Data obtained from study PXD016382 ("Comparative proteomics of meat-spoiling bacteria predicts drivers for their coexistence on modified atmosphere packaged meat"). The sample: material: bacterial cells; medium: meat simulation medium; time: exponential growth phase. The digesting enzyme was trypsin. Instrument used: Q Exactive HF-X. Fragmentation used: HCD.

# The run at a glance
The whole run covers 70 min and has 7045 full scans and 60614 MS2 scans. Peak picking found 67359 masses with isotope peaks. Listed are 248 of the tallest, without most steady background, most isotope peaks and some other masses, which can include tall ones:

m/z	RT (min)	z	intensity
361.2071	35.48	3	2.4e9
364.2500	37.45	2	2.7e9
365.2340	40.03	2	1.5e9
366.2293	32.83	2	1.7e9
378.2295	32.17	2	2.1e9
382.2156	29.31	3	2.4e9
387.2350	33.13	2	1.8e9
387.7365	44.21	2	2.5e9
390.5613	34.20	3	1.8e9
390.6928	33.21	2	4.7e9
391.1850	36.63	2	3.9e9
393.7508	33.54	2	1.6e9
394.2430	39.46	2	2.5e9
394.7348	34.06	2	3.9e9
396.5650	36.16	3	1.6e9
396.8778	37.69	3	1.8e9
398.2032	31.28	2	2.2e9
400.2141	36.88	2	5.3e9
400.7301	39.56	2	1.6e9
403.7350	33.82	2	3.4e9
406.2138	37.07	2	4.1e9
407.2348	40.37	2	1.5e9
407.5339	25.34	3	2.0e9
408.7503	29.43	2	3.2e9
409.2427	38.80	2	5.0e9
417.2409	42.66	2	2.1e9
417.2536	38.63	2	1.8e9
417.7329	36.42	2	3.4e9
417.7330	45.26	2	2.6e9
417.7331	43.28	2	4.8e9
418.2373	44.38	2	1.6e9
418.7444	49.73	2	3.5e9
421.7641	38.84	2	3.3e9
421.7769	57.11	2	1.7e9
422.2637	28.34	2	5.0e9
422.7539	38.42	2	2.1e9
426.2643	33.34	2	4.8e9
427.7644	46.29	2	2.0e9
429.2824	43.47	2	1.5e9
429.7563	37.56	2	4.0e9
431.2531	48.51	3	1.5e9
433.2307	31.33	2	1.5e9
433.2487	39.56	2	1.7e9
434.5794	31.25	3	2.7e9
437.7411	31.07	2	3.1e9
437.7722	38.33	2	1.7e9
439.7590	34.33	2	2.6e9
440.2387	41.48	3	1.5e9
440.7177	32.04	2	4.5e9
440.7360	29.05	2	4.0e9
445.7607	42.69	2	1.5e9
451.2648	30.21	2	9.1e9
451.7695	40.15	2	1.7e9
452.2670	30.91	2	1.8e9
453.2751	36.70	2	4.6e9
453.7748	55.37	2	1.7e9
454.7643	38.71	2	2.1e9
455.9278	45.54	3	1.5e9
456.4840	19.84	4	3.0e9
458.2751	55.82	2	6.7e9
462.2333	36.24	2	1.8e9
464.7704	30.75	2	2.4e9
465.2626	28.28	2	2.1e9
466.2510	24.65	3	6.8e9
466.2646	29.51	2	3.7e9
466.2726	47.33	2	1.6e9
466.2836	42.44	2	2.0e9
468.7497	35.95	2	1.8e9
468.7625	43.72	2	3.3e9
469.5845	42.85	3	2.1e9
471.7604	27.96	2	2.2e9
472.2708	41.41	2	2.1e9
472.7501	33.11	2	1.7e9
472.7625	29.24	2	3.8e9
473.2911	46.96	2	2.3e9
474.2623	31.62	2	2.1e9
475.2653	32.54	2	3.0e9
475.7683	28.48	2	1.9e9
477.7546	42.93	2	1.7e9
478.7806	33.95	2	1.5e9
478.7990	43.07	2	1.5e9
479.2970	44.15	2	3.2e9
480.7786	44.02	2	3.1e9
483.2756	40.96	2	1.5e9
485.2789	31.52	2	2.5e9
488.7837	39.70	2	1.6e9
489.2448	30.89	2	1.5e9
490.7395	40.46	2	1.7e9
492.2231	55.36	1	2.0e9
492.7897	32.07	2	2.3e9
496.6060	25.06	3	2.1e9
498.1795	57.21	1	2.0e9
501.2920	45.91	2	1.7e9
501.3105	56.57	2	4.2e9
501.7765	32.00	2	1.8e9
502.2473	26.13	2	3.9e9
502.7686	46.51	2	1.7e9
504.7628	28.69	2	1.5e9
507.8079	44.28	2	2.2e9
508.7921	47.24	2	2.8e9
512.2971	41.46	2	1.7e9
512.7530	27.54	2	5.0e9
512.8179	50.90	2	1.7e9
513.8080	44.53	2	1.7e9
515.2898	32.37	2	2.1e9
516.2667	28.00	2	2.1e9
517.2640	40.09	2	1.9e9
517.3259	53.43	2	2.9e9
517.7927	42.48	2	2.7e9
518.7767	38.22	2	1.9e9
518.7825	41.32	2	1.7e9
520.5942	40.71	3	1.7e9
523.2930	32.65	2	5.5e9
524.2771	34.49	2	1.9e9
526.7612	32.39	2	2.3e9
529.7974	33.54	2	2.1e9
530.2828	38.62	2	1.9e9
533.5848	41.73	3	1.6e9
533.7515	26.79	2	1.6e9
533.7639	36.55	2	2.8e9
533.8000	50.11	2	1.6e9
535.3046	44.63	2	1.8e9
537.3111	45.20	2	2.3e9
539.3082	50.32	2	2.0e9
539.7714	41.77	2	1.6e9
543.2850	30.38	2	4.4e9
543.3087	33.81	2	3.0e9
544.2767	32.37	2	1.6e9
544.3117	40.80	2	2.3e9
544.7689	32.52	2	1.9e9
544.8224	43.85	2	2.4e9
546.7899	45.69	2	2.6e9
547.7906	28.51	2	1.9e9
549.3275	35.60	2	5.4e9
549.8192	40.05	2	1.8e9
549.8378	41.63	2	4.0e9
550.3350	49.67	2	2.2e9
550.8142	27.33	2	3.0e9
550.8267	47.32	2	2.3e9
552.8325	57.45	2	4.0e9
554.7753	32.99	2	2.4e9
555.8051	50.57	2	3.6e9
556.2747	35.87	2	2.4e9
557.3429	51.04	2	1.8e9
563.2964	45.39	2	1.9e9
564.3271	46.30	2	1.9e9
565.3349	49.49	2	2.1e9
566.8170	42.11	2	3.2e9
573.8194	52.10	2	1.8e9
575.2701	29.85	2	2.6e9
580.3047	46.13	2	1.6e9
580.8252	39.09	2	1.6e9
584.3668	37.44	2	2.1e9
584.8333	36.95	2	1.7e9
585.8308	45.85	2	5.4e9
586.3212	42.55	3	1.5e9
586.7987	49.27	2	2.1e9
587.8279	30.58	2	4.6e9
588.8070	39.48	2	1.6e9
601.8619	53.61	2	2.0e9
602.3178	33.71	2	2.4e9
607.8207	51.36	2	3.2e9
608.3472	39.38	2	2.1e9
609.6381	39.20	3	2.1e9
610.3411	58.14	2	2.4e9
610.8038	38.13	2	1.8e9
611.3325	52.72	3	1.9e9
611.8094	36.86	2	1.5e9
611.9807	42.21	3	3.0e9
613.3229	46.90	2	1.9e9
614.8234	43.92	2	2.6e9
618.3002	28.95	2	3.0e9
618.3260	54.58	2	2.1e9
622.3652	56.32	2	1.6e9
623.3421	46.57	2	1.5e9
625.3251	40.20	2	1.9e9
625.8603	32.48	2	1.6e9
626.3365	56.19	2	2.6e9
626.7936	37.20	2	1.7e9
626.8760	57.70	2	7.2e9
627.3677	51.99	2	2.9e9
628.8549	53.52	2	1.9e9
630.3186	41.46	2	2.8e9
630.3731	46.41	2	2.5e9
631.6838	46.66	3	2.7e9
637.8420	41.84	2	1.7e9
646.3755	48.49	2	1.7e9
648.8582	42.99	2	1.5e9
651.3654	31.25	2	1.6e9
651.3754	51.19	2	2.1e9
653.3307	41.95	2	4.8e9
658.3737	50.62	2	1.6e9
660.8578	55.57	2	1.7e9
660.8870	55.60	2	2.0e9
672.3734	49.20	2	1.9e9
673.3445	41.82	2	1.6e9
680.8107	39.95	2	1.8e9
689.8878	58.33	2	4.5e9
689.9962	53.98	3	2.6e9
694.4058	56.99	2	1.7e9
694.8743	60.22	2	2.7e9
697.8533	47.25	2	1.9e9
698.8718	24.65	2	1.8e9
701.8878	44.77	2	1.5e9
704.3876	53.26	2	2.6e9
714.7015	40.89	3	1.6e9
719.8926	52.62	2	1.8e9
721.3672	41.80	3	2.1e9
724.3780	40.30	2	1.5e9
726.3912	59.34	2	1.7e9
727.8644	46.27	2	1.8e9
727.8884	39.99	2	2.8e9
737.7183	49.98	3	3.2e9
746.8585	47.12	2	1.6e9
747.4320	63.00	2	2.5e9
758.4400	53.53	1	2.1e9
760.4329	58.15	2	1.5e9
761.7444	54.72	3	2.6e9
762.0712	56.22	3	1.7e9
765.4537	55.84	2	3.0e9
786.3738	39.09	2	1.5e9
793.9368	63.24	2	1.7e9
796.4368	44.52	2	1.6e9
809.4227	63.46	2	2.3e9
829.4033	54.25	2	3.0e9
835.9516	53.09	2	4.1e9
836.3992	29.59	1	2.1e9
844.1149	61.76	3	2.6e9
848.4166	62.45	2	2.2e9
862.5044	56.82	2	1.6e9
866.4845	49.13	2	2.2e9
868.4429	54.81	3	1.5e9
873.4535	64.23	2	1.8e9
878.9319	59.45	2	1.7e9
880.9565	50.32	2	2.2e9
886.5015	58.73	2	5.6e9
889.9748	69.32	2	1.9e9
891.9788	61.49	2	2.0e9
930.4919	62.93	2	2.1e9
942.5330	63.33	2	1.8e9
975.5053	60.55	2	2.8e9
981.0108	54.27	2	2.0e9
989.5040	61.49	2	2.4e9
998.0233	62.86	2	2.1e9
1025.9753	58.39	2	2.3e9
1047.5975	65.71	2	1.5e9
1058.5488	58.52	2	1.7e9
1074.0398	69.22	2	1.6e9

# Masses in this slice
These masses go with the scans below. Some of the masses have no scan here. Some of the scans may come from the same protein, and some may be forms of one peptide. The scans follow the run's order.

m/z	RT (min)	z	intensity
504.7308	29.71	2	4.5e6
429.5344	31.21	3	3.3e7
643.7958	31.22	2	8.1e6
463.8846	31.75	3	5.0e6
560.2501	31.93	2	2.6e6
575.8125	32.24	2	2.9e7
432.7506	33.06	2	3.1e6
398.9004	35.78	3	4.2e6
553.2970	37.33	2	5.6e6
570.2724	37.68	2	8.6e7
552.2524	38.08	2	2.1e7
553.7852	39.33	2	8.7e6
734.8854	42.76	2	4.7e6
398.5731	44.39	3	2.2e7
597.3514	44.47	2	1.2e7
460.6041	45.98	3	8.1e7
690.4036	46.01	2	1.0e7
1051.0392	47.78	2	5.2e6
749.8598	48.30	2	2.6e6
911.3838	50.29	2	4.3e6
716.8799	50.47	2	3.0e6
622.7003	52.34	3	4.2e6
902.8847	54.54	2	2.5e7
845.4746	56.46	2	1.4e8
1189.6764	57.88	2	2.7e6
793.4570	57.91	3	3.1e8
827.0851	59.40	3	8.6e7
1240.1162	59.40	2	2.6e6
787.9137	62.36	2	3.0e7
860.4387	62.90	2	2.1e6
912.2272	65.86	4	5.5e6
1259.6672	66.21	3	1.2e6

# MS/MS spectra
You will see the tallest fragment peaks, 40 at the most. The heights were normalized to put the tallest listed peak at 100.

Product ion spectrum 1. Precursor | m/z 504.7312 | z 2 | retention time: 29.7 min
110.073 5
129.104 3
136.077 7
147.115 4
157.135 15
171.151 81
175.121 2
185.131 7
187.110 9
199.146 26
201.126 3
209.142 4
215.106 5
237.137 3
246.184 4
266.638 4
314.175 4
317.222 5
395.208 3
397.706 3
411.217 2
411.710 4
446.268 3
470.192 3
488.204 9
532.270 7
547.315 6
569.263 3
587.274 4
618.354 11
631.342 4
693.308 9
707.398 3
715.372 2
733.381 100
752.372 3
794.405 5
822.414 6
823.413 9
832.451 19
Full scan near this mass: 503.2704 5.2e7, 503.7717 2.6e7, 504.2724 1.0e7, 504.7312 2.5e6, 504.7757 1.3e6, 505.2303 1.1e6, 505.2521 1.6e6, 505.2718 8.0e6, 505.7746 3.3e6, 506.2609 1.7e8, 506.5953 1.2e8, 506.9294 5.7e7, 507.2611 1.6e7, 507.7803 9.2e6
Fragment annotation: 175.121: y1 +R | 693.308: y6
Leading candidate: SDISDNMAR
Reliability: strong, 90%

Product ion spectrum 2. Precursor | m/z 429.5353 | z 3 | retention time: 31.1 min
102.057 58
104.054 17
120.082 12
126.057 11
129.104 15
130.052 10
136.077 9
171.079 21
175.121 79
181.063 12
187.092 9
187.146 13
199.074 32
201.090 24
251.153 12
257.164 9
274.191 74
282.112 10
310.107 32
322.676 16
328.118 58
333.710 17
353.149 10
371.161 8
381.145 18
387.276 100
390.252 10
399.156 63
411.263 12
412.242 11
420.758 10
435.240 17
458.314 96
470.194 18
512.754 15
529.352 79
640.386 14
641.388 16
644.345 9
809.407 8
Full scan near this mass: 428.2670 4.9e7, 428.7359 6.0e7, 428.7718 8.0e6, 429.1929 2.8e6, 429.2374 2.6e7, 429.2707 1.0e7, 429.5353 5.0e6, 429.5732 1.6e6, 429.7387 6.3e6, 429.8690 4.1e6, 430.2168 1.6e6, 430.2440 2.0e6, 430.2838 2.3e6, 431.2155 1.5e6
Fragment annotation: 175.121: y1 +R | 435.240: y3 +PY | 809.407: y6 +DMK | 512.754: y8++ +SQ | 104.054: imm(M) | 136.077: imm(Y)
Leading candidate: MMSQDMKPYR
Reliability: strong, 90%

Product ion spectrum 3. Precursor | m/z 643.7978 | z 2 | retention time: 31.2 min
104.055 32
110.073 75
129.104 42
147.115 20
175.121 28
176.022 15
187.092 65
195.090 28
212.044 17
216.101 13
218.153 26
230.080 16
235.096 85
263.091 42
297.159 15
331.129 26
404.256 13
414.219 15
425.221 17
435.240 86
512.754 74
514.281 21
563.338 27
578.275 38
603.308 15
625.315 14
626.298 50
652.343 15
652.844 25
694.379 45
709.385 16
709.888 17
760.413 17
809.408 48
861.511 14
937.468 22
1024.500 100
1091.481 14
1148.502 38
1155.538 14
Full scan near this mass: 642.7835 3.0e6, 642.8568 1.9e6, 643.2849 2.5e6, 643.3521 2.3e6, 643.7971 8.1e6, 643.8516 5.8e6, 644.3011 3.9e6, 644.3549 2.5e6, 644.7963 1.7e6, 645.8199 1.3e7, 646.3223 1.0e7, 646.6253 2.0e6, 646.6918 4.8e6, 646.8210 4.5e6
Same neutral mass as scan 2, at another charge and at about the same time. Shared peaks include scan 2's y1, y3, y6 and y8++.
Fragment annotation: 175.121: y1 +R | 435.240: y3 +PY | 563.338: y4 +K | 694.379: y5 +M | 809.408: y6 +D | 937.468: y7 +Q | 1024.500: y8 +S | 512.754: y8++ | 1155.538: y9 +M | 578.275: y9++ | 263.091: b2 +MM | 235.096: a2 | 216.101: internal SQ | 331.129: internal SQD | 104.055: imm(M)
Leading candidate: MMSQDMKPYR
Reliability: very strong, 99%

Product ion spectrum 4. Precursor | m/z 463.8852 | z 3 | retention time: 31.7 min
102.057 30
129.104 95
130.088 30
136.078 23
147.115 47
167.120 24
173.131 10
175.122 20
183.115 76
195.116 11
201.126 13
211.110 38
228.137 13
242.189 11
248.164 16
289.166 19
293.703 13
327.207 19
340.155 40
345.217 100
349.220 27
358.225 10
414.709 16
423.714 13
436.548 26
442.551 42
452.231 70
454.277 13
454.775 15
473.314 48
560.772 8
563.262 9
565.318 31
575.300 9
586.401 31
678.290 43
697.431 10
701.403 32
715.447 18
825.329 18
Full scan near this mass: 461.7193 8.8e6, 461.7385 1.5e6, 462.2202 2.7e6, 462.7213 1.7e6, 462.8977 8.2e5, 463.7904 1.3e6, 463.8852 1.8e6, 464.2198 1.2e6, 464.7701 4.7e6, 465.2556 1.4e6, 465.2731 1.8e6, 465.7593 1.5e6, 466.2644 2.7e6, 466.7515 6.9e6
Fragment annotation: 175.122: y1 +R | 289.166: y2 +N | 452.231: y3 +Y | 565.318: y4 +I | 136.078: b2++ +NR | 563.262: b4 +YE | 678.290: b5 +D | 825.329: b6 +M[Oxidation] | 442.551: precursor-CH4SO+++ | 102.057: imm(E)
Leading candidate: NRYEDM[Oxidation]IYNR
Reliability: very strong, 99%

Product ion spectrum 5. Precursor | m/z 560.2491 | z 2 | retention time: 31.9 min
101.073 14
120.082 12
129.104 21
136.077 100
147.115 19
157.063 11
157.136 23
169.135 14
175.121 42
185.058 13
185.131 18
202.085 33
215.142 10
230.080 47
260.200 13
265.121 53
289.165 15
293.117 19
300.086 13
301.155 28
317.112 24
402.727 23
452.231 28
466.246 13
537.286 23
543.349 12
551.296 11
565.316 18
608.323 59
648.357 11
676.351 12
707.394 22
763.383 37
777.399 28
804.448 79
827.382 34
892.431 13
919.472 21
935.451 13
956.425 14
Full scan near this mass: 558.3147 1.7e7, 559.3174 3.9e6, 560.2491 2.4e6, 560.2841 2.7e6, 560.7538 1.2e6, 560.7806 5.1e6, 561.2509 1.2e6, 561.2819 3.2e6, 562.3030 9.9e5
Compared with scan 4, this peptide measures about 270.15 Da lighter. The peaks in common include scan 4's y1, y2, y3 and y4. Moved by the same mass: that scan's b4 to 293.117 (b2 here).
Fragment annotation: 175.121: y1 +R | 289.165: y2 +N | 452.231: y3 +Y | 565.316: y4 +I | 827.382: y6 +DM[Oxidation] | 956.425: y7 +E | 293.117: b2 +YE | 648.357: y5-CH4SO | 763.383: y6-CH4SO | 892.431: y7-CH4SO | 265.121: a2 | 136.077: imm(Y)
Leading candidate: YEDM[Oxidation]IYNR
Reliability: very strong, 99%
Looks chimeric with: SNDPVAAYQR, 2+, precursor 560.78. Ions: 202.085: b2 | 317.112: b3 | 466.246: y3 | 537.286: y4 | 608.323: y5 | 707.394: y6 | 804.448: y7 | 919.472: y8

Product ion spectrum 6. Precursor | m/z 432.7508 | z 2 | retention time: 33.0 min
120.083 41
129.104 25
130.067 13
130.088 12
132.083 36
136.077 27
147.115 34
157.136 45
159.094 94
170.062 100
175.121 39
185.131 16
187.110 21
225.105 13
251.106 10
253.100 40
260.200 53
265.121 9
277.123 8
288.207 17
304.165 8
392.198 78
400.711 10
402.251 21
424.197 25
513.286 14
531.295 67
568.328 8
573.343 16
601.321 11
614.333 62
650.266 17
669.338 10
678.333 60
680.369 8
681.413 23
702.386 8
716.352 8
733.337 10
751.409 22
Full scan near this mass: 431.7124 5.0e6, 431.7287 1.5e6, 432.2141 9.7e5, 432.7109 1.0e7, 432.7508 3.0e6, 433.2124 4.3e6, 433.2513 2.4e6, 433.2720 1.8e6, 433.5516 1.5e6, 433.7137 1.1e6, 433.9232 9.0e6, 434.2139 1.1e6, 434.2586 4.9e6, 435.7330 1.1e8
Fragment annotation: 147.115: y1 +K | 680.369: y5 | 751.409: y6 +A | 185.131: b2 +IA | 130.088: y1-NH3 | 157.136: a2 | 136.077: imm(Y)
Leading candidate: IAQYLEK
Reliability: strong, 85%

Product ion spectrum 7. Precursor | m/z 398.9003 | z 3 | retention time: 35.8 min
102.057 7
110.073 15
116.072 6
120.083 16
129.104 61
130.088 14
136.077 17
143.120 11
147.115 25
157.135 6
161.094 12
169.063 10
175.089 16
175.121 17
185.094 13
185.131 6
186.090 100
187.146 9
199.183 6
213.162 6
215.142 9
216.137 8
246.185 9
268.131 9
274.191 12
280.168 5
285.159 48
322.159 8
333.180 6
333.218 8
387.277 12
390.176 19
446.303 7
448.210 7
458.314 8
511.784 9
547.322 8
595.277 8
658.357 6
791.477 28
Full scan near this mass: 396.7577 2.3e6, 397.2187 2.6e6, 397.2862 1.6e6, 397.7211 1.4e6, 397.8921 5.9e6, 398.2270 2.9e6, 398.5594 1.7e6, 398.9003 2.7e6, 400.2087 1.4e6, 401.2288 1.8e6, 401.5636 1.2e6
Fragment annotation: 147.115: y1 +K | 246.185: y2 +V | 333.218: y3 +S | 446.303: y4 +I | 791.477: y7 +PTF | 547.322: y10++ +SSK | 129.104: y1-H2O | 130.088: y1-NH3 | 215.142: y4-NH3++ | 161.094: a2 | 120.083: imm(F)
Leading candidate: TSSKPTFISVK
Reliability: very strong, 99%

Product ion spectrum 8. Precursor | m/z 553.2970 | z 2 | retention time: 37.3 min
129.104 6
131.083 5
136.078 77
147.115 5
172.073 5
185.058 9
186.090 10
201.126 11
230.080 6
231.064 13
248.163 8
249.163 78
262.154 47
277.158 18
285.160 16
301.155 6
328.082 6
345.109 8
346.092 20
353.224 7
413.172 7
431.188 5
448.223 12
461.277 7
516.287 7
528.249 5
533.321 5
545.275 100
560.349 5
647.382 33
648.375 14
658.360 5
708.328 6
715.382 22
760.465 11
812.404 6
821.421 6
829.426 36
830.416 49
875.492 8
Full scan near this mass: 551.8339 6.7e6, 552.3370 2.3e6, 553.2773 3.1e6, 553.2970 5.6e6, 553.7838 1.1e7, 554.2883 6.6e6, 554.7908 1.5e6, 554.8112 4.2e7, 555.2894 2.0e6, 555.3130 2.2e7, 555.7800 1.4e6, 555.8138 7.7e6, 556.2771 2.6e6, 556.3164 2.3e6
Fragment annotation: 262.154: y2 +SR | 545.275: y5 +PAD | 715.382: y7 +GI | 829.426: y8 +N | 277.158: b2 +YL | 448.223: b4 +NG | 658.360: b6 +IP | 528.249: y5-NH3 | 812.404: y8-NH3 | 249.163: a2 | 172.073: internal NG | 285.160: internal LNG | 136.078: imm(Y)
Leading candidate: YLNGIPADSR
Reliability: strong, 90%

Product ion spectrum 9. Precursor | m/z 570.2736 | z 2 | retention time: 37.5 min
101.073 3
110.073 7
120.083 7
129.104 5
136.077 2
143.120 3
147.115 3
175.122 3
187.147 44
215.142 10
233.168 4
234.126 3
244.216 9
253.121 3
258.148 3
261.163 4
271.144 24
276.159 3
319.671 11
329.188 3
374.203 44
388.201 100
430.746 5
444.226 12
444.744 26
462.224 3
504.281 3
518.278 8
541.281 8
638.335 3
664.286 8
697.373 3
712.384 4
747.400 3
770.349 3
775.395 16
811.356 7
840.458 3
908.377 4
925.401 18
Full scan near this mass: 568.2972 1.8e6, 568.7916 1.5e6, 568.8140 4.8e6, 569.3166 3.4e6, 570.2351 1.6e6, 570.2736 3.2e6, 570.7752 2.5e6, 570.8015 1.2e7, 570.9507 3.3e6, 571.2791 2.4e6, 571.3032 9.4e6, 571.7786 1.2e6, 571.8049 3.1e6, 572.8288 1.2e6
Fragment annotation: 147.115: y1 +K | 276.159: y2 +E | 462.224: y4 +AD | 664.286: y6 +SD | 811.356: y7 +F | 925.401: y8 +N | 215.142: b2 +TL | 329.188: b3 +N | 129.104: y1-H2O | 258.148: y2-H2O | 908.377: y8-NH3 | 187.147: a2 | 120.083: imm(F)
Leading candidate: TLNFSDADEK
Reliability: very strong, 99%

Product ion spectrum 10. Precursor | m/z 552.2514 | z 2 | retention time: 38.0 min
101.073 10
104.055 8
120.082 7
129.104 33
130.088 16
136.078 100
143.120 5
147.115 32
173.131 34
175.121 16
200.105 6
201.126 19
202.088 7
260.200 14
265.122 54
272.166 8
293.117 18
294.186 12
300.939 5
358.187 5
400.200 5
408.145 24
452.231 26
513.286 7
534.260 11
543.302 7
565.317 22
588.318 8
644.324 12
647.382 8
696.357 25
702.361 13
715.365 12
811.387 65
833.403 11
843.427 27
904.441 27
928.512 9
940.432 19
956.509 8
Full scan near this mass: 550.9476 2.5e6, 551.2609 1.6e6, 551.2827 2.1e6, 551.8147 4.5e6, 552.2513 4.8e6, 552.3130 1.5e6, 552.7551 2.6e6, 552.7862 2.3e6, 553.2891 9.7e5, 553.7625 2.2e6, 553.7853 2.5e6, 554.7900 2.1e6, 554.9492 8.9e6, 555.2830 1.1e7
Against scan 5, this peptide measures about 16.00 Da lighter. Shared peaks include scan 5's b2, y1, y3 and y4. Moved by the same mass: that scan's y6 to 811.387, y7 to 940.432.
Fragment annotation: 175.121: y1 +R | 452.231: y3 +YN | 565.317: y4 +I | 696.357: y5 +M | 811.387: y6 +D | 940.432: y7 +E | 293.117: b2 +YE | 408.145: b3 +D | 265.122: a2 | 104.055: imm(M) | 136.078: imm(Y)
Leading candidate: YEDMIYNR
Reliability: very strong, 99%
Looks chimeric with: SIAMNGLQDR, 2+, precursor 552.79. Ions: 201.126: b2 | 272.166: b3 | 588.318: y5 | 702.361: y6 | 833.403: y7 | 904.441: y8

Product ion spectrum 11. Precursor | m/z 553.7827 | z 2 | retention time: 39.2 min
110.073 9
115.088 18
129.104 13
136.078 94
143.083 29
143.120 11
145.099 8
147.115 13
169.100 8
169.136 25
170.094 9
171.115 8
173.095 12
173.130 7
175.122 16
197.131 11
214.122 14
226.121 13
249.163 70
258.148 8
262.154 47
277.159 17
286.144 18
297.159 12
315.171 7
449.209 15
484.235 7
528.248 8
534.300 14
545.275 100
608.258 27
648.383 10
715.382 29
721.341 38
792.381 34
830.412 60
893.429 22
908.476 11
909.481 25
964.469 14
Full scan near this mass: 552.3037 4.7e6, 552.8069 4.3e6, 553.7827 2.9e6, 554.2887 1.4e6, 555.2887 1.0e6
Against scan 8, this peptide measures about 0.97 Da heavier. Recurring here: that scan's b2, y2, y5 and y7. Shifted by that mass: scan 8's y8 to 830.412.
Fragment annotation: 175.122: y1 +R | 262.154: y2 +S | 545.275: y5 +PAD | 715.382: y7 +GI | 830.412: y8 +N[Deamidated] | 277.159: b2 +YL | 449.209: b4 +N[Deamidated]G | 528.248: y5-NH3 | 249.163: a2 | 143.120: internal GI-CO | 169.100: internal PA | 171.115: internal GI | 286.144: internal LN[Deamidated]G | 136.078: imm(Y)
Leading candidate: YLN[Deamidated]GIPADSR
Reliability: very strong, 99%

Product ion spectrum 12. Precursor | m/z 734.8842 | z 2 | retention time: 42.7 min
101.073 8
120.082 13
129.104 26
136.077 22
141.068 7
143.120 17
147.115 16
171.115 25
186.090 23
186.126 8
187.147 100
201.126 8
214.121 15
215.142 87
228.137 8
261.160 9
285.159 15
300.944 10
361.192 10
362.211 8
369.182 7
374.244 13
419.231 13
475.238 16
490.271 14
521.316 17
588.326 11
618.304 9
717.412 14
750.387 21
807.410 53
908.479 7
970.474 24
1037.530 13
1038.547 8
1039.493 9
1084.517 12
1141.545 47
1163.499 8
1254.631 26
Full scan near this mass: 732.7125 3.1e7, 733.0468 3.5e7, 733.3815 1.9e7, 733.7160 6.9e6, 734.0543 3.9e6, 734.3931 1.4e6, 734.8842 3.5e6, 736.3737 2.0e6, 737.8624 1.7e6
Fragment annotation: 147.115: y1 +K | 261.160: y2 +N | 362.211: y3 +T | 419.231: y4 +G | 490.271: y5 +A | 750.387: y7 +PY | 807.410: y8 +G | 970.474: y9 +Y | 1084.517: y10 +N | 1141.545: y11 +G | 1254.631: y12 +I | 215.142: b2 +TI | 129.104: y1-H2O | 187.147: a2 | 143.120: internal IG-CO | 171.115: internal IG | 285.159: internal IGN | 136.077: imm(Y)
Leading candidate: TIIGNYGPYAGTNK
Reliability: very strong, 99%

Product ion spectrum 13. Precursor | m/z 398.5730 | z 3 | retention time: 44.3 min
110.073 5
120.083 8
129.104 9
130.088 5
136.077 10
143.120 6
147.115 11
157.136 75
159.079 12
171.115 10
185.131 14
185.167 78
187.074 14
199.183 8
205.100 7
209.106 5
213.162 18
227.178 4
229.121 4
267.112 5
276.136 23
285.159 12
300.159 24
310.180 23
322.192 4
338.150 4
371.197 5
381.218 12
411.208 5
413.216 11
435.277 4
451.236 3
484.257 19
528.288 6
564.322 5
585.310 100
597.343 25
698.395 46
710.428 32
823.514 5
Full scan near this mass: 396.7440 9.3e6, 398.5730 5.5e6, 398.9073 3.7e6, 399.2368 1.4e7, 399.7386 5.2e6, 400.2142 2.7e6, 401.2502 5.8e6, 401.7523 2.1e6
Fragment annotation: 147.115: y1 +K | 413.216: y3 +HE | 484.257: y4 +A | 597.343: y5 +I | 710.428: y6 +L | 823.514: y7 +I | 185.131: b2 +AI | 300.159: b3 +D | 371.197: b4 +A | 129.104: y1-H2O | 130.088: y1-NH3 | 157.136: a2 | 322.192: internal IAH | 338.150: internal AHE | 435.277: internal LIAH | 451.236: internal IAHE | 110.073: imm(H)
Leading candidate: AIDAILIAHEK
Reliability: very strong, 99%
Looks chimeric with: VLGFAYK, 2+, precursor 399.24. Ions: 213.162: b2 | 310.180: y2 | 381.218: y3 | 528.288: y4 | 585.310: y5 | 698.395: y6

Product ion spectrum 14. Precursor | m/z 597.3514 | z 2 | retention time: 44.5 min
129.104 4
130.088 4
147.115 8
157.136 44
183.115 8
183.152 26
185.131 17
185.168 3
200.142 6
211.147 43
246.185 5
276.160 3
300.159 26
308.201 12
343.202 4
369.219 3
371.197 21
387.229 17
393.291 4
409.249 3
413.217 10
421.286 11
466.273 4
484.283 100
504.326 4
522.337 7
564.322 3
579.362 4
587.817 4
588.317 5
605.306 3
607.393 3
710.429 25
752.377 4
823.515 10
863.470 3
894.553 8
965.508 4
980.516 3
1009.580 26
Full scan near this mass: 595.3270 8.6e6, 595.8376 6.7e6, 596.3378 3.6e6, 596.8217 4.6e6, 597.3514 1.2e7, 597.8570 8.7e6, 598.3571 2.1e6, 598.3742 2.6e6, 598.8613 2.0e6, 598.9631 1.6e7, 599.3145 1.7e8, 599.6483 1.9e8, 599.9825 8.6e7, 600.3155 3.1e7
The same neutral mass as scan 13, at another charge and at about the same time. Recurring here: that scan's b2, b3, b4, y1, y3, y6 and y7.
Fragment annotation: 147.115: y1 +K | 276.160: y2 +E | 413.217: y3 +H | 710.429: y6 +LIA | 823.515: y7 +I | 894.553: y8 +A | 1009.580: y9 +D | 185.131: b2 +AI | 300.159: b3 +D | 371.197: b4 +A | 484.283: b5 +I | 129.104: y1-H2O | 130.088: y1-NH3 | 466.273: b5-H2O | 579.362: b6-H2O | 157.136: a2 | 343.202: a4
Leading candidate: AIDAILIAHEK
Reliability: strong, 90%

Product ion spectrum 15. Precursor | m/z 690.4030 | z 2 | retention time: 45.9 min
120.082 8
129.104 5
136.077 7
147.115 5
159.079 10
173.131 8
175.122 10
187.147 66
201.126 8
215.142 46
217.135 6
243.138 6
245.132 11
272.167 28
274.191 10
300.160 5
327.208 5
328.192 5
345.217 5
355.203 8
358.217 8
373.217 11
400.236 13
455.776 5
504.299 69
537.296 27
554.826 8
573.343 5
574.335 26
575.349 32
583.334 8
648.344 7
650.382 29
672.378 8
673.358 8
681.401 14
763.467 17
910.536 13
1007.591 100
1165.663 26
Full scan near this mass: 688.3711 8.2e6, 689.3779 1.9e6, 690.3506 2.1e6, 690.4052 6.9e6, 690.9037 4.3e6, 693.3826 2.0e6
Fragment annotation: 175.122: y1 +R | 400.236: y3 +QP | 537.296: y4 +H | 650.382: y5 +I | 763.467: y6 +I | 910.536: y7 +F | 455.776: y7++ | 1007.591: y8 +P | 504.299: y8++ | 554.826: y9++ +T | 1165.663: y10 +G | 583.334: y10++ | 215.142: b2 +TL | 272.167: b3 +G | 373.217: b4 +T | 574.335: y10-H2O++ | 355.203: b4-H2O | 187.147: a2 | 345.217: a4 | 681.401: precursor-H2O++ | 159.079: internal GT | 217.135: internal PF-CO | 245.132: internal PF | 358.217: internal PFI | 120.082: imm(F)
Leading candidate: TLGTPFIIHQPR
Reliability: very strong, 99%

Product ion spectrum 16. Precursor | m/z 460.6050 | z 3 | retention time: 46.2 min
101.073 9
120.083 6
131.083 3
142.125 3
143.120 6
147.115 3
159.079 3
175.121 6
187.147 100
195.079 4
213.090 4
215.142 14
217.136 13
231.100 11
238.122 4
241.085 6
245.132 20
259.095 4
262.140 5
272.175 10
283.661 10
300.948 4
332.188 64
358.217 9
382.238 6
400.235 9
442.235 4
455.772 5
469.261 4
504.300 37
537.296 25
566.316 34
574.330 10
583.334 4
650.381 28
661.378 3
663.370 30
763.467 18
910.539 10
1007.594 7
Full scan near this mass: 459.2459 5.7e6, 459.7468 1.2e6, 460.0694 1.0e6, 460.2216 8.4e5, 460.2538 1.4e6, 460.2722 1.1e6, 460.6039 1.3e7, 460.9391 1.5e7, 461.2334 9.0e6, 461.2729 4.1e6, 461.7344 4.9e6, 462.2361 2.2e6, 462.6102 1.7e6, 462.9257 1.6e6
The same neutral mass as scan 15, in a different charge state and at about the same time. The peaks in common include that scan's y4, y5, y6, y7, y7++, y8, y8++ and y10++.
Fragment annotation: 175.121: y1 +R | 272.175: y2 +P | 400.235: y3 +Q | 537.296: y4 +H | 650.381: y5 +I | 763.467: y6 +I | 382.238: y6++ | 910.539: y7 +F | 455.772: y7++ | 1007.594: y8 +P | 504.300: y8++ | 583.334: y10++ +GT | 215.142: b2 +TL | 574.330: y10-H2O++ | 187.147: a2 | 131.083: internal GT-CO | 159.079: internal GT | 217.136: internal PF-CO | 245.132: internal PF | 358.217: internal PFI | 101.073: imm(Q) | 120.083: imm(F)
Leading candidate: TLGTPFIIHQPR
Reliability: very strong, 99%

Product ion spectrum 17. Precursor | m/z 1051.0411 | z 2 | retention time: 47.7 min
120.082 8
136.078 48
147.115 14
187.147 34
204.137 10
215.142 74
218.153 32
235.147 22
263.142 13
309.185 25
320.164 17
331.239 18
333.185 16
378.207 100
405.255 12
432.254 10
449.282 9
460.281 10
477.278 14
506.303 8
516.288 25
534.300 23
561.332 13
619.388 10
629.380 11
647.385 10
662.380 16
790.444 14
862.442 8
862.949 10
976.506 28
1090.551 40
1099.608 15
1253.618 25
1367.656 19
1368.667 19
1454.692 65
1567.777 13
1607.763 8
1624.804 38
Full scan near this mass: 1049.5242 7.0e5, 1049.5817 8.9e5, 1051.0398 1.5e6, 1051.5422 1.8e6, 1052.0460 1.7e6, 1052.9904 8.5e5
Fragment annotation: 147.115: y1 +K | 218.153: y2 +A | 331.239: y3 +I | 460.281: y4 +E | 561.332: y5 +T | 662.380: y6 +T | 790.444: y7 +Q | 976.506: y9 +GE | 1090.551: y10 +N | 1253.618: y11 +Y | 1367.656: y12 +N | 1454.692: y13 +S | 1567.777: y14 +I | 1624.804: y15 +G | 862.442: y16++ +V | 215.142: b2 +TL | 378.207: b3 +Y | 477.278: b4 +V | 534.300: b5 +G | 647.385: b6 +I | 1607.763: y15-NH3 | 516.288: b5-H2O | 629.380: b6-H2O | 187.147: a2 | 449.282: a4 | 506.303: a5 | 619.388: a6 | 235.147: internal YV-CO | 263.142: internal YV | 320.164: internal YVG | 136.078: imm(Y) | 862.949: y16++ M+1 | 1368.667: y12 M+1
Leading candidate: TLYVGISNYNGEQTTEIAK
Reliability: very strong, 99%

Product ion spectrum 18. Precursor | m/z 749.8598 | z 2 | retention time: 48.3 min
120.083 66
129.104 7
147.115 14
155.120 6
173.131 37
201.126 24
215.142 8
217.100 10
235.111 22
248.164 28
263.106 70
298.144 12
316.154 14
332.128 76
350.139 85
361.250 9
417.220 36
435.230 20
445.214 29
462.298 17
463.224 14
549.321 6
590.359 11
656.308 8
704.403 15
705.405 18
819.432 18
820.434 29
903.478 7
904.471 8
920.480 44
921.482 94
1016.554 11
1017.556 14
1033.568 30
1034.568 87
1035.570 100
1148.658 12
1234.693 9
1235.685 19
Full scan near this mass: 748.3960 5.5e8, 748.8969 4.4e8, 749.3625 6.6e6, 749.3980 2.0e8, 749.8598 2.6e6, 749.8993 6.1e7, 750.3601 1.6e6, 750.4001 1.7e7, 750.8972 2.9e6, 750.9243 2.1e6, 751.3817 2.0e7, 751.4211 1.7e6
Fragment annotation: no ion series assigned
Leading candidate: unidentified

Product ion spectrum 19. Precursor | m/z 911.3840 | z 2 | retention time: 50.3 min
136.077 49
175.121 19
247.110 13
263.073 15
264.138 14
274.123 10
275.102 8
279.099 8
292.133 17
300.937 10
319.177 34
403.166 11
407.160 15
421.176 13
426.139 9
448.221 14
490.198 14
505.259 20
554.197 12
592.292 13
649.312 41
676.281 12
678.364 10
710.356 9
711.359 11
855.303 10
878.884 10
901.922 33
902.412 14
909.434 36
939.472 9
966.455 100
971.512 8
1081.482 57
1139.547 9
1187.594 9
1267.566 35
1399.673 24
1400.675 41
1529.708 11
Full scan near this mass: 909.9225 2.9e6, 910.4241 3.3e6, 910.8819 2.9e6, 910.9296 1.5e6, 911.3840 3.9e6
Fragment annotation: 175.121: y1 +R | 319.177: y3 +GS | 505.259: y4 +W | 592.292: y5 +S | 649.312: y6 +G | 909.434: y8 +PY | 966.455: y9 +G | 1081.482: y10 +D | 1267.566: y11 +W | 292.133: b3 +AGY | 407.160: b4 +D | 554.197: b5 +M[Oxidation] | 855.303: b7 +WD | 274.123: b3-H2O | 490.198: b5-CH4SO | 676.281: b6-CH4SO | 264.138: a3 | 878.884: precursor-CH4SO++ | 263.073: internal DM[Oxidation] | 279.099: internal YD | 426.139: internal YDM[Oxidation] | 136.077: imm(Y)
Leading candidate: AGYDM[Oxidation]WDGPYGSWGSR selected as M+1
Reliability: very strong, 99%

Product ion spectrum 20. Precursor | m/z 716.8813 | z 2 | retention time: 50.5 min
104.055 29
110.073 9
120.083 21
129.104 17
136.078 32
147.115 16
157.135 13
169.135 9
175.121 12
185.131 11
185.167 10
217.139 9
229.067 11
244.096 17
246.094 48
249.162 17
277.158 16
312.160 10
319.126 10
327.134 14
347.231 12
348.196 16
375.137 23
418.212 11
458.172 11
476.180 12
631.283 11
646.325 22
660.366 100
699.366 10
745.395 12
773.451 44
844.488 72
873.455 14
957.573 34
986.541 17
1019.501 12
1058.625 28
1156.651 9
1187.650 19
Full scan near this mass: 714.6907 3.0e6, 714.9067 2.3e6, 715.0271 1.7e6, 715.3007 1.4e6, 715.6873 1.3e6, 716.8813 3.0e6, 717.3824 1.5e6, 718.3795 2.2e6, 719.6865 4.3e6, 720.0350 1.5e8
Fragment annotation: 147.115: y1 +K | 347.231: y3 +SL | 660.366: y6 +PTD | 773.451: y7 +L | 844.488: y8 +A | 957.573: y9 +L | 1058.625: y10 +T | 246.094: b2 +MN | 375.137: b3 +E | 129.104: y1-H2O | 229.067: b2-NH3 | 458.172: b4-H2O | 157.135: internal LA-CO | 185.131: internal LA | 244.096: internal NE | 104.055: imm(M)
Leading candidate: MNETLALPTDSLK
Reliability: very strong, 99%
Looks chimeric with: YIAVLQVPETSGR, 2+, precursor 716.91. Ions: 175.121: y1 | 277.158: b2 | 348.196: b3 | 646.325: y6 | 745.395: y7 | 873.455: y8 | 986.541: y9 | 1156.651: y11

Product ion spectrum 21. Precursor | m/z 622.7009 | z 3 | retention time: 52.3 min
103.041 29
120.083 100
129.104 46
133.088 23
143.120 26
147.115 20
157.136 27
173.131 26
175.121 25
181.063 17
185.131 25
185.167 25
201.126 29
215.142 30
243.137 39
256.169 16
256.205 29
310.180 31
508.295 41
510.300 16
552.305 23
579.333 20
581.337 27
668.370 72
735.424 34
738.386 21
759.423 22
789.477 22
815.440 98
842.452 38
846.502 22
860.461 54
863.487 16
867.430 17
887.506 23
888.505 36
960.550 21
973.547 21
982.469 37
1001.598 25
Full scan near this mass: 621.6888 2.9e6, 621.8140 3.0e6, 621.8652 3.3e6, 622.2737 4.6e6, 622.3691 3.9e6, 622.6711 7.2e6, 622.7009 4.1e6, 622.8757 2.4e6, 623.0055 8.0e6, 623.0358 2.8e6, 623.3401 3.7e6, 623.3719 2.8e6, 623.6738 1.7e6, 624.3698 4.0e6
Fragment annotation: 175.121: y1 +R | 508.295: y4 +SFV | 735.424: y6 +NL | 863.487: y7 +Q | 579.333: b5 | 789.477: b7 +PL | 185.167: a2 | 120.083: imm(F)
Leading candidate: VLQHTPLLTQNLSFVR
Reliability: strong, 90%

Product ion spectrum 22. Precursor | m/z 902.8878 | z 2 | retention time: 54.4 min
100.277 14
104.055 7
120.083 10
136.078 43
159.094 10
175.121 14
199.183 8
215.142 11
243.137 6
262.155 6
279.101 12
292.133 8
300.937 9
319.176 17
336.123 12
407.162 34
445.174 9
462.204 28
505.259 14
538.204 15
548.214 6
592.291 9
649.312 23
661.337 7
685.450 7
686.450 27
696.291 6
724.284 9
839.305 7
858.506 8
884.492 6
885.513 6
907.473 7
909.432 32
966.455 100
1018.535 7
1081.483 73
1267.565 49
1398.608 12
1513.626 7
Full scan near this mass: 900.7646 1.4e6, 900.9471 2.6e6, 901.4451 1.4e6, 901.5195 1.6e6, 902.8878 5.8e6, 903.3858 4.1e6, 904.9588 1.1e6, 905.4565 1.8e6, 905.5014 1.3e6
Fragment annotation: 175.121: y1 +R | 262.155: y2 +S | 319.176: y3 +G | 505.259: y4 +W | 592.291: y5 +S | 649.312: y6 +G | 909.432: y8 +PY | 966.455: y9 +G | 1081.483: y10 +D | 1267.565: y11 +W | 1398.608: y12 +M | 1513.626: y13 +D | 292.133: b3 +AGY | 407.162: b4 +D | 538.204: b5 +M | 724.284: b6 +W | 696.291: a6 | 279.101: internal YD | 336.123: internal GYD | 104.055: imm(M) | 136.078: imm(Y) | 159.094: imm(W)
Leading candidate: AGYDMWDGPYGSWGSR
Reliability: very strong, 99%

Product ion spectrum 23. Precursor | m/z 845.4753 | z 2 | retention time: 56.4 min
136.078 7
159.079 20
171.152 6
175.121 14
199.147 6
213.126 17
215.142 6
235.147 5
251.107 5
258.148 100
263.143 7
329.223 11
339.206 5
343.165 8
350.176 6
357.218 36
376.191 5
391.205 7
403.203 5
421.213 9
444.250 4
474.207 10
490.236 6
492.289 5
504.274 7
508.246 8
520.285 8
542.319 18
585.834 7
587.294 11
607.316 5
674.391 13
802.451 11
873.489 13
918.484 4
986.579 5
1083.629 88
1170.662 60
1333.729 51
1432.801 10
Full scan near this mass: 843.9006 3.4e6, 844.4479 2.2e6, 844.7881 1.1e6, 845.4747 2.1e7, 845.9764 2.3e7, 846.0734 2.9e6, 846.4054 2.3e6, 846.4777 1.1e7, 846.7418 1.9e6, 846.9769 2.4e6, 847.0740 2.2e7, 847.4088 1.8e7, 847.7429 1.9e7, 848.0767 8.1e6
Fragment annotation: 175.121: y1 +R | 674.391: y6 | 802.451: y7 +Q | 873.489: y8 +A | 986.579: y9 +L | 1083.629: y10 +P | 542.319: y10++ | 1170.662: y11 +S | 585.834: y11++ | 1333.729: y12 +Y | 1432.801: y13 +V | 159.079: b2 +SA | 258.148: b3 +V | 357.218: b4 +V | 520.285: b5 +Y | 607.316: b6 +S | 339.206: b4-H2O | 329.223: a4 | 492.289: a5 | 171.152: internal VV-CO | 199.147: internal VV | 215.142: internal LT | 235.147: internal VY-CO | 251.107: internal YS | 263.143: internal VY | 350.176: internal VYS | 136.078: imm(Y)
Leading candidate: SAVVYSPLAQGLLTDR
Reliability: very strong, 99%

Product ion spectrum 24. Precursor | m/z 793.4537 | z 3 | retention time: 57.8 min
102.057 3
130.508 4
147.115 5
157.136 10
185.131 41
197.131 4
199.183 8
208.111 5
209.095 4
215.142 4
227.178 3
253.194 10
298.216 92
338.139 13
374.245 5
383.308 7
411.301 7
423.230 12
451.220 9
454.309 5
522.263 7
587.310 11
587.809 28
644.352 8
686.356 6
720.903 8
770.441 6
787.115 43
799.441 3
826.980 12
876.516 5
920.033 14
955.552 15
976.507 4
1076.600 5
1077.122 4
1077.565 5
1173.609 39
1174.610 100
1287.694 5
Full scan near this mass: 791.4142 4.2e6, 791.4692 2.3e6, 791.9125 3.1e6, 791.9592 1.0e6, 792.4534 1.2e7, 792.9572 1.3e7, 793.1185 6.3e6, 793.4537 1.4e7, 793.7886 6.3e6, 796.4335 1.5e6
Fragment annotation: 147.115: y1 +K | 374.245: y3 +NI | 720.903: y13++ | 770.441: y14++ +V | 826.980: y15++ +L | 876.516: y16++ +V | 920.033: y17++ +S | 955.552: y18++ +A | 208.111: b2-H2O | 209.095: b2-NH3 | 338.139: b3-NH3 | 451.220: b4-NH3 | 522.263: b5-NH3 | 787.115: precursor-H2O+++ | 102.057: imm(E)
Leading candidate: QPEIASVLVGASRPEQLIDNIK selected as M+1
Reliability: strong, 90%

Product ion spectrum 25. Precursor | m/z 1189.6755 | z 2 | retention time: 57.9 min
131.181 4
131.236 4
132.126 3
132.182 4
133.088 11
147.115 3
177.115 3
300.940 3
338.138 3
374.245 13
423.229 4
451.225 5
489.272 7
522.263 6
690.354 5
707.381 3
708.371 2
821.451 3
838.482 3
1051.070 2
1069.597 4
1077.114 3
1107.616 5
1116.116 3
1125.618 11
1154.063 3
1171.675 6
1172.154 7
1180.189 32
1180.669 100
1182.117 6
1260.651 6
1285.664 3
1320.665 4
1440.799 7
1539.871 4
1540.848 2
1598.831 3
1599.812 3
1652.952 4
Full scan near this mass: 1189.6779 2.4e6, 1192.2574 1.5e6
Fragment annotation: 147.115: y1 +K | 374.245: y3 +NI | 489.272: y4 +D | 1069.597: y9 | 1440.799: y13 | 1539.871: y14 +V | 1652.952: y15 +L | 838.482: b8 | 1116.116: b21++ | 338.138: b3-NH3 | 451.225: b4-NH3 | 522.263: b5-NH3 | 707.381: b7-H2O | 708.371: b7-NH3 | 821.451: b8-NH3 | 1051.070: b20-NH3++ | 1107.616: b21-NH3++ | 1180.669: precursor-NH3++
Leading candidate: QPEIASVLVGASRPEQLIDNIK selected as M+1
Reliability: strong, 90%

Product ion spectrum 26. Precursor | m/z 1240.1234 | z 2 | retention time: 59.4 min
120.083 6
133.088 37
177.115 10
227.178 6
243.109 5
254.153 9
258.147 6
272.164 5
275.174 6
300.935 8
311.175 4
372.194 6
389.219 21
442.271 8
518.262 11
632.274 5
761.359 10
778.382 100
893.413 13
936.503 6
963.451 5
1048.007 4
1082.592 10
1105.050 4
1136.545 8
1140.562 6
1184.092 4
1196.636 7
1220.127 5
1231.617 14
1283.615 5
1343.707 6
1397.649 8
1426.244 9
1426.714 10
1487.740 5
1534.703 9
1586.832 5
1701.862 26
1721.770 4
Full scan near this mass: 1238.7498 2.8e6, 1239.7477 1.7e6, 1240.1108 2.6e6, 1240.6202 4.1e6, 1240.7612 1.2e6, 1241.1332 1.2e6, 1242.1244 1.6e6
Fragment annotation: 275.174: y2 +QK | 389.219: y3 +N | 518.262: y4 +E | 778.382: y6 +PY | 893.413: y7 +D | 1136.545: y10 +GSV | 1283.615: y11 +F | 1397.649: y12 +N | 1534.703: y13 +H | 1048.007: y18++ | 272.164: b3 +ISA | 442.271: b5 +LG | 1082.592: b10 | 1196.636: b11 +N | 1343.707: b12 +F | 1586.832: b15 +GSV | 1701.862: b16 +D | 258.147: y2-NH3 | 372.194: y3-NH3 | 761.359: y6-NH3 | 254.153: b3-H2O | 1231.617: precursor-NH3++ | 632.274: internal PYENQ | 120.083: imm(F)
Leading candidate: ISALGLGFWHNFGSVDPYENQK
Reliability: very strong, 99%

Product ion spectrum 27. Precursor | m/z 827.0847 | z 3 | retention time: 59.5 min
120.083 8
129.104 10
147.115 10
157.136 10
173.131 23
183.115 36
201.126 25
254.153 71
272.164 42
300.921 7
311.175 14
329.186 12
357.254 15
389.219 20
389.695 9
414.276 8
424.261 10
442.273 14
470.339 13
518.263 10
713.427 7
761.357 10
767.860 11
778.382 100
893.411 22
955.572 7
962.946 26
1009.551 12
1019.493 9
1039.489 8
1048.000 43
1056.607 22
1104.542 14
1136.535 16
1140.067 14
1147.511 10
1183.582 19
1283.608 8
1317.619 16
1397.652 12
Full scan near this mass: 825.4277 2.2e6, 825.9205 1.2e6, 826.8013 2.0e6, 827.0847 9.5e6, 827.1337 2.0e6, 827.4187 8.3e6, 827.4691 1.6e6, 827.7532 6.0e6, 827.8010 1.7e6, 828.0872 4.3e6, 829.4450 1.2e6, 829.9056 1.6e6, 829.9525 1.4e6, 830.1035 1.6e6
The same neutral mass as scan 26, at another charge and at about the same time. Shared peaks include that scan's y3, y4, y6, y7, y10, y11, y12 and y18++.
Fragment annotation: 147.115: y1 +K | 389.219: y3 +NQ | 518.263: y4 +E | 778.382: y6 +PY | 389.695: y6++ | 893.411: y7 +D | 1136.535: y10 +GSV | 1283.608: y11 +F | 1397.652: y12 +N | 767.860: y13++ +H | 962.946: y16++ +GFW | 1019.493: y17++ +L | 1048.000: y18++ +G | 1104.542: y19++ +L | 1140.067: y20++ +A | 1183.582: y21++ +S | 201.126: b2 +IS | 272.164: b3 +A | 442.273: b5 +LG | 129.104: y1-H2O | 761.357: y6-NH3 | 1039.489: y18-NH3++ | 183.115: b2-H2O | 254.153: b3-H2O | 424.261: b5-H2O | 173.131: a2 | 414.276: a5 | 329.186: internal SALG | 120.083: imm(F)
Leading candidate: ISALGLGFWHNFGSVDPYENQK
Reliability: very strong, 99%

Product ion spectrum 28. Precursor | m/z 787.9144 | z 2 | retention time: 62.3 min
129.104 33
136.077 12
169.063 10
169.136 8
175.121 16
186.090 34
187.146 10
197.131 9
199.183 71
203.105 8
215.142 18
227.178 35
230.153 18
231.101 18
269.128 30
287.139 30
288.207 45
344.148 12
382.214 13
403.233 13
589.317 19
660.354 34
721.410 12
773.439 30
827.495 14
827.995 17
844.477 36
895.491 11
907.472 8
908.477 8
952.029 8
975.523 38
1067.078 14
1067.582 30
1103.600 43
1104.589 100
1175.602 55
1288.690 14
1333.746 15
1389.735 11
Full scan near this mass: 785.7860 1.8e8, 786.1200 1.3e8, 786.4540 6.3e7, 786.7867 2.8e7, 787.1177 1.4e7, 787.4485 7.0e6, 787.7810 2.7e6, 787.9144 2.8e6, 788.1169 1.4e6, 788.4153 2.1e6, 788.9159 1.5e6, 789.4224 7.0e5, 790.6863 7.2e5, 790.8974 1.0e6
Fragment annotation: 175.121: y1 +R | 288.207: y2 +L | 403.233: y3 +D | 589.317: y4 +W | 660.354: y5 +A | 773.439: y6 +L | 844.477: y7 +A | 975.523: y8 +M | 1175.602: y10 +AE | 1288.690: y11 +L | 1389.735: y12 +T | 186.090: b2 +GQ | 287.139: b3 +T | 169.063: b2-NH3 | 269.128: b3-H2O | 382.214: b4-H2O | 187.146: internal TL-CO | 197.131: internal TL-H2O | 215.142: internal TL
Leading candidate: GQTLAEMALAWDLR
Reliability: very strong, 99%

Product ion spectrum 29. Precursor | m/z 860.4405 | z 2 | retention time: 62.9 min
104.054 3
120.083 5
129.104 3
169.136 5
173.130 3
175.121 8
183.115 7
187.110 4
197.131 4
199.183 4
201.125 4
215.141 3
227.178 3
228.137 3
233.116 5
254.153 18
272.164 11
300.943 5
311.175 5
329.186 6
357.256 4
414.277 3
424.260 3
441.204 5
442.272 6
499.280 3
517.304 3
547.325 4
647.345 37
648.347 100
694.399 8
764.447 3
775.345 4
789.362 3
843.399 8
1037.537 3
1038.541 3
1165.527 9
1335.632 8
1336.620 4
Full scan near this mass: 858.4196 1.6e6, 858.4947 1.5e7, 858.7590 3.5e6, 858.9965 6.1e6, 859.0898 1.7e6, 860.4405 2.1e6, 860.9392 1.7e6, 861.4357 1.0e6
Against scan 26, the neutral mass is about 759.37 Da lighter. The peaks in common include that scan's b3 and b5. Moved by the same mass: that scan's y13 to 775.345 (y7 here).
Fragment annotation: 233.116: y2 +VD | 775.345: y7 | 1165.527: y10 +GFW | 1335.632: y12 +GL | 201.125: b2 +IS | 272.164: b3 +A | 442.272: b5 +LG | 183.115: b2-H2O | 254.153: b3-H2O | 424.260: b5-H2O | 173.130: a2 | 414.277: a5 | 228.137: internal GLG | 329.186: internal SALG | 120.083: imm(F)
Leading candidate: ISALGLGFWHNFGSVD
Reliability: strong, 90%

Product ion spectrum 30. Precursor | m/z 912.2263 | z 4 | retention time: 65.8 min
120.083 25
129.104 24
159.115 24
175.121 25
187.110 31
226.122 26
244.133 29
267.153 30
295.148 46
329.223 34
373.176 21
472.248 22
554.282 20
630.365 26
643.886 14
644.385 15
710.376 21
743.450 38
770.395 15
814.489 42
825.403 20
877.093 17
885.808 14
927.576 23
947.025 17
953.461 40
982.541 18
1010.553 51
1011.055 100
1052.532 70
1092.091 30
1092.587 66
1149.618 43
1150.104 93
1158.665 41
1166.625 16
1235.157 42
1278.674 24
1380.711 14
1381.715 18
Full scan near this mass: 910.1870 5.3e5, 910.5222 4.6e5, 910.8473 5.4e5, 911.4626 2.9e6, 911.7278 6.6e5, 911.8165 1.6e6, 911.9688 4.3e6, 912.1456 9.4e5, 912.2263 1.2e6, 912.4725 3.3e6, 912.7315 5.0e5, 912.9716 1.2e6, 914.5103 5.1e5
Fragment annotation: 175.121: y1 +R | 630.365: y5 | 743.450: y6 +L | 814.489: y7 +A | 927.576: y8 +L | 120.083: imm(F)
Leading candidate: LGLDYVDIFYSHRPDPETPAEETALALDQLVR selected as M+2
Reliability: weak, 60%

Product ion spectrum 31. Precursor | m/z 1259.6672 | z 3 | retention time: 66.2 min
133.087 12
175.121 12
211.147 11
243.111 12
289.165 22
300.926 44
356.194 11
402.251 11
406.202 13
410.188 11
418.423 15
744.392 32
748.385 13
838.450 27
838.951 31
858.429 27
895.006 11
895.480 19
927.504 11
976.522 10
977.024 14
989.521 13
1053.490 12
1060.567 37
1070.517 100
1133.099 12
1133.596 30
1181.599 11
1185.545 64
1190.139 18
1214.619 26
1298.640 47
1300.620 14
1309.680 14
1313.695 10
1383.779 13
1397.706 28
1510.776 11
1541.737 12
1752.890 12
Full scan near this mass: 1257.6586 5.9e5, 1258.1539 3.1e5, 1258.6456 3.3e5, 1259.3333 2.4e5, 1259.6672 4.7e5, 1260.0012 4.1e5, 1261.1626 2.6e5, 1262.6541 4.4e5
Fragment annotation: 175.121: y1 +R | 289.165: y2 +N | 402.251: y3 +I | 744.392: y6 +PNM | 858.429: y7 +N | 1070.517: y9 +PD | 1185.545: y10 +D | 1298.640: y11 +I | 1397.706: y12 +V | 1510.776: y13 +L | 1752.890: y15 +NQ | 1309.680: y22++ | 410.188: b5 | 748.385: b9 | 989.521: b12 +LGA | 1060.567: b13 +A | 1383.779: b16 +PIL | 838.450: b18++ +YE | 895.006: b19++ +L | 976.522: b20++ +Y | 1133.099: b23++ +ANQ | 1053.490: y9-NH3 | 211.147: internal PI | 243.111: internal NQ | 356.194: internal NQL | 406.202: internal LYE | 838.951: b18++ M+1 | 977.024: b20++ M+1 | 1133.596: b23++ M+1
Leading candidate: AGSGHPGIALGAAPILYELYANQLVIDPDNPNMINR selected as M+2
Reliability: very strong, 98%

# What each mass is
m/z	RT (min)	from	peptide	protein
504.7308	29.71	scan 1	SDISDNMAR	Transketolase (A0ABM9V0Y3)
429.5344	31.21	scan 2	MMSQDMKPYR	Aldo/keto reductase (A0AB35FXR3)
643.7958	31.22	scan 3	MMSQDMKPYR	Aldo/keto reductase (A0AB35FXR3)
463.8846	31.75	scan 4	NRYEDM[Oxidation]IYNR	Aldo/keto reductase (A0AB35FXR3)
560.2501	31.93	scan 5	YEDM[Oxidation]IYNR	Aldo/keto reductase (A0AB35FXR3)
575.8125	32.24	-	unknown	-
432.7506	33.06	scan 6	IAQYLEK	a variant or close relative of Transketolase (A0ABM9V0Y3)
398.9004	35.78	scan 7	TSSKPTFISVK	Transketolase (A0ABM9V0Y3)
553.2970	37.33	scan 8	YLNGIPADSR	Aldo/keto reductase (A0AB35FXR3)
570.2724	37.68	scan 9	TLNFSDADEK	Aldo/keto reductase (A0AB35FXR3)
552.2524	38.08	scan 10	YEDMIYNR	Aldo/keto reductase (A0AB35FXR3)
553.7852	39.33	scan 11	YLN[Deamidated]GIPADSR	Aldo/keto reductase (A0AB35FXR3)
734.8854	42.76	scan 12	TIIGNYGPYAGTNK	Transketolase (A0ABM9V0Y3)
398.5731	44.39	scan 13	AIDAILIAHEK	Aldo/keto reductase (A0AB35FXR3)
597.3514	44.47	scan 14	AIDAILIAHEK	Aldo/keto reductase (A0AB35FXR3)
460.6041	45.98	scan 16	TLGTPFIIHQPR	Aldo/keto reductase (A0AB35FXR3)
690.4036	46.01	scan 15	TLGTPFIIHQPR	Aldo/keto reductase (A0AB35FXR3)
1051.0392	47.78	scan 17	TLYVGISNYNGEQTTEIAK	a variant or close relative of Aldo/keto reductase (A0AB35FXR3)
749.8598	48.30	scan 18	unknown	-
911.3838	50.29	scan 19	AGYDM[Oxidation]WDGPYGSWGSR selected as M+1	Aldo/keto reductase (A0AB35FXR3)
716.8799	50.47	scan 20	MNETLALPTDSLK	Transketolase (A0ABM9V0Y3)
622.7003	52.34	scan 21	VLQHTPLLTQNLSFVR	HAD family phosphatase (A0AB35FWC4)
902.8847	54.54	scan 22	AGYDMWDGPYGSWGSR	Aldo/keto reductase (A0AB35FXR3)
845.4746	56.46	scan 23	SAVVYSPLAQGLLTDR	Aldo/keto reductase (A0AB35FXR3)
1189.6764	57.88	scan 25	QPEIASVLVGASRPEQLIDNIK selected as M+1	Aldo/keto reductase (A0AB35FXR3)
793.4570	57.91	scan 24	QPEIASVLVGASRPEQLIDNIK selected as M+1	Aldo/keto reductase (A0AB35FXR3)
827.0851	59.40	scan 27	ISALGLGFWHNFGSVDPYENQK	a variant or close relative of Aldo/keto reductase (A0AB35FXR3)
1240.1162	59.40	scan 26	ISALGLGFWHNFGSVDPYENQK	a variant or close relative of Aldo/keto reductase (A0AB35FXR3)
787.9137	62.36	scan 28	GQTLAEMALAWDLR	Aldo/keto reductase (A0AB35FXR3)
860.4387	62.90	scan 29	ISALGLGFWHNFGSVD	Aldo/keto reductase (A0AB35FXR3)
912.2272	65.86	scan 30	LGLDYVDIFYSHRPDPETPAEETALALDQLVR selected as M+2 (uncertain)	Aldo/keto reductase (A0AB35FXR3), if the peptide is right
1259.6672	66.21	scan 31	AGSGHPGIALGAAPILYELYANQLVIDPDNPNMINR selected as M+2	Transketolase (A0ABM9V0Y3)

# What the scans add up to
- Scans 1, 6, 7, 12, 20 and 31: 6 peptides of Transketolase (C122C_0596, A0ABM9V0Y3) or of its close relatives.
- Scans 2, 3, 4, 5, 8, 9, 10, 11, 13, 14, 15, 16, 17, 19, 22, 23, 24, 25, 26, 27, 28 and 29: 14 peptides of Aldo/keto reductase (KII88_02870, A0AB35FXR3) or of its close relatives. Scan 30 may belong here too.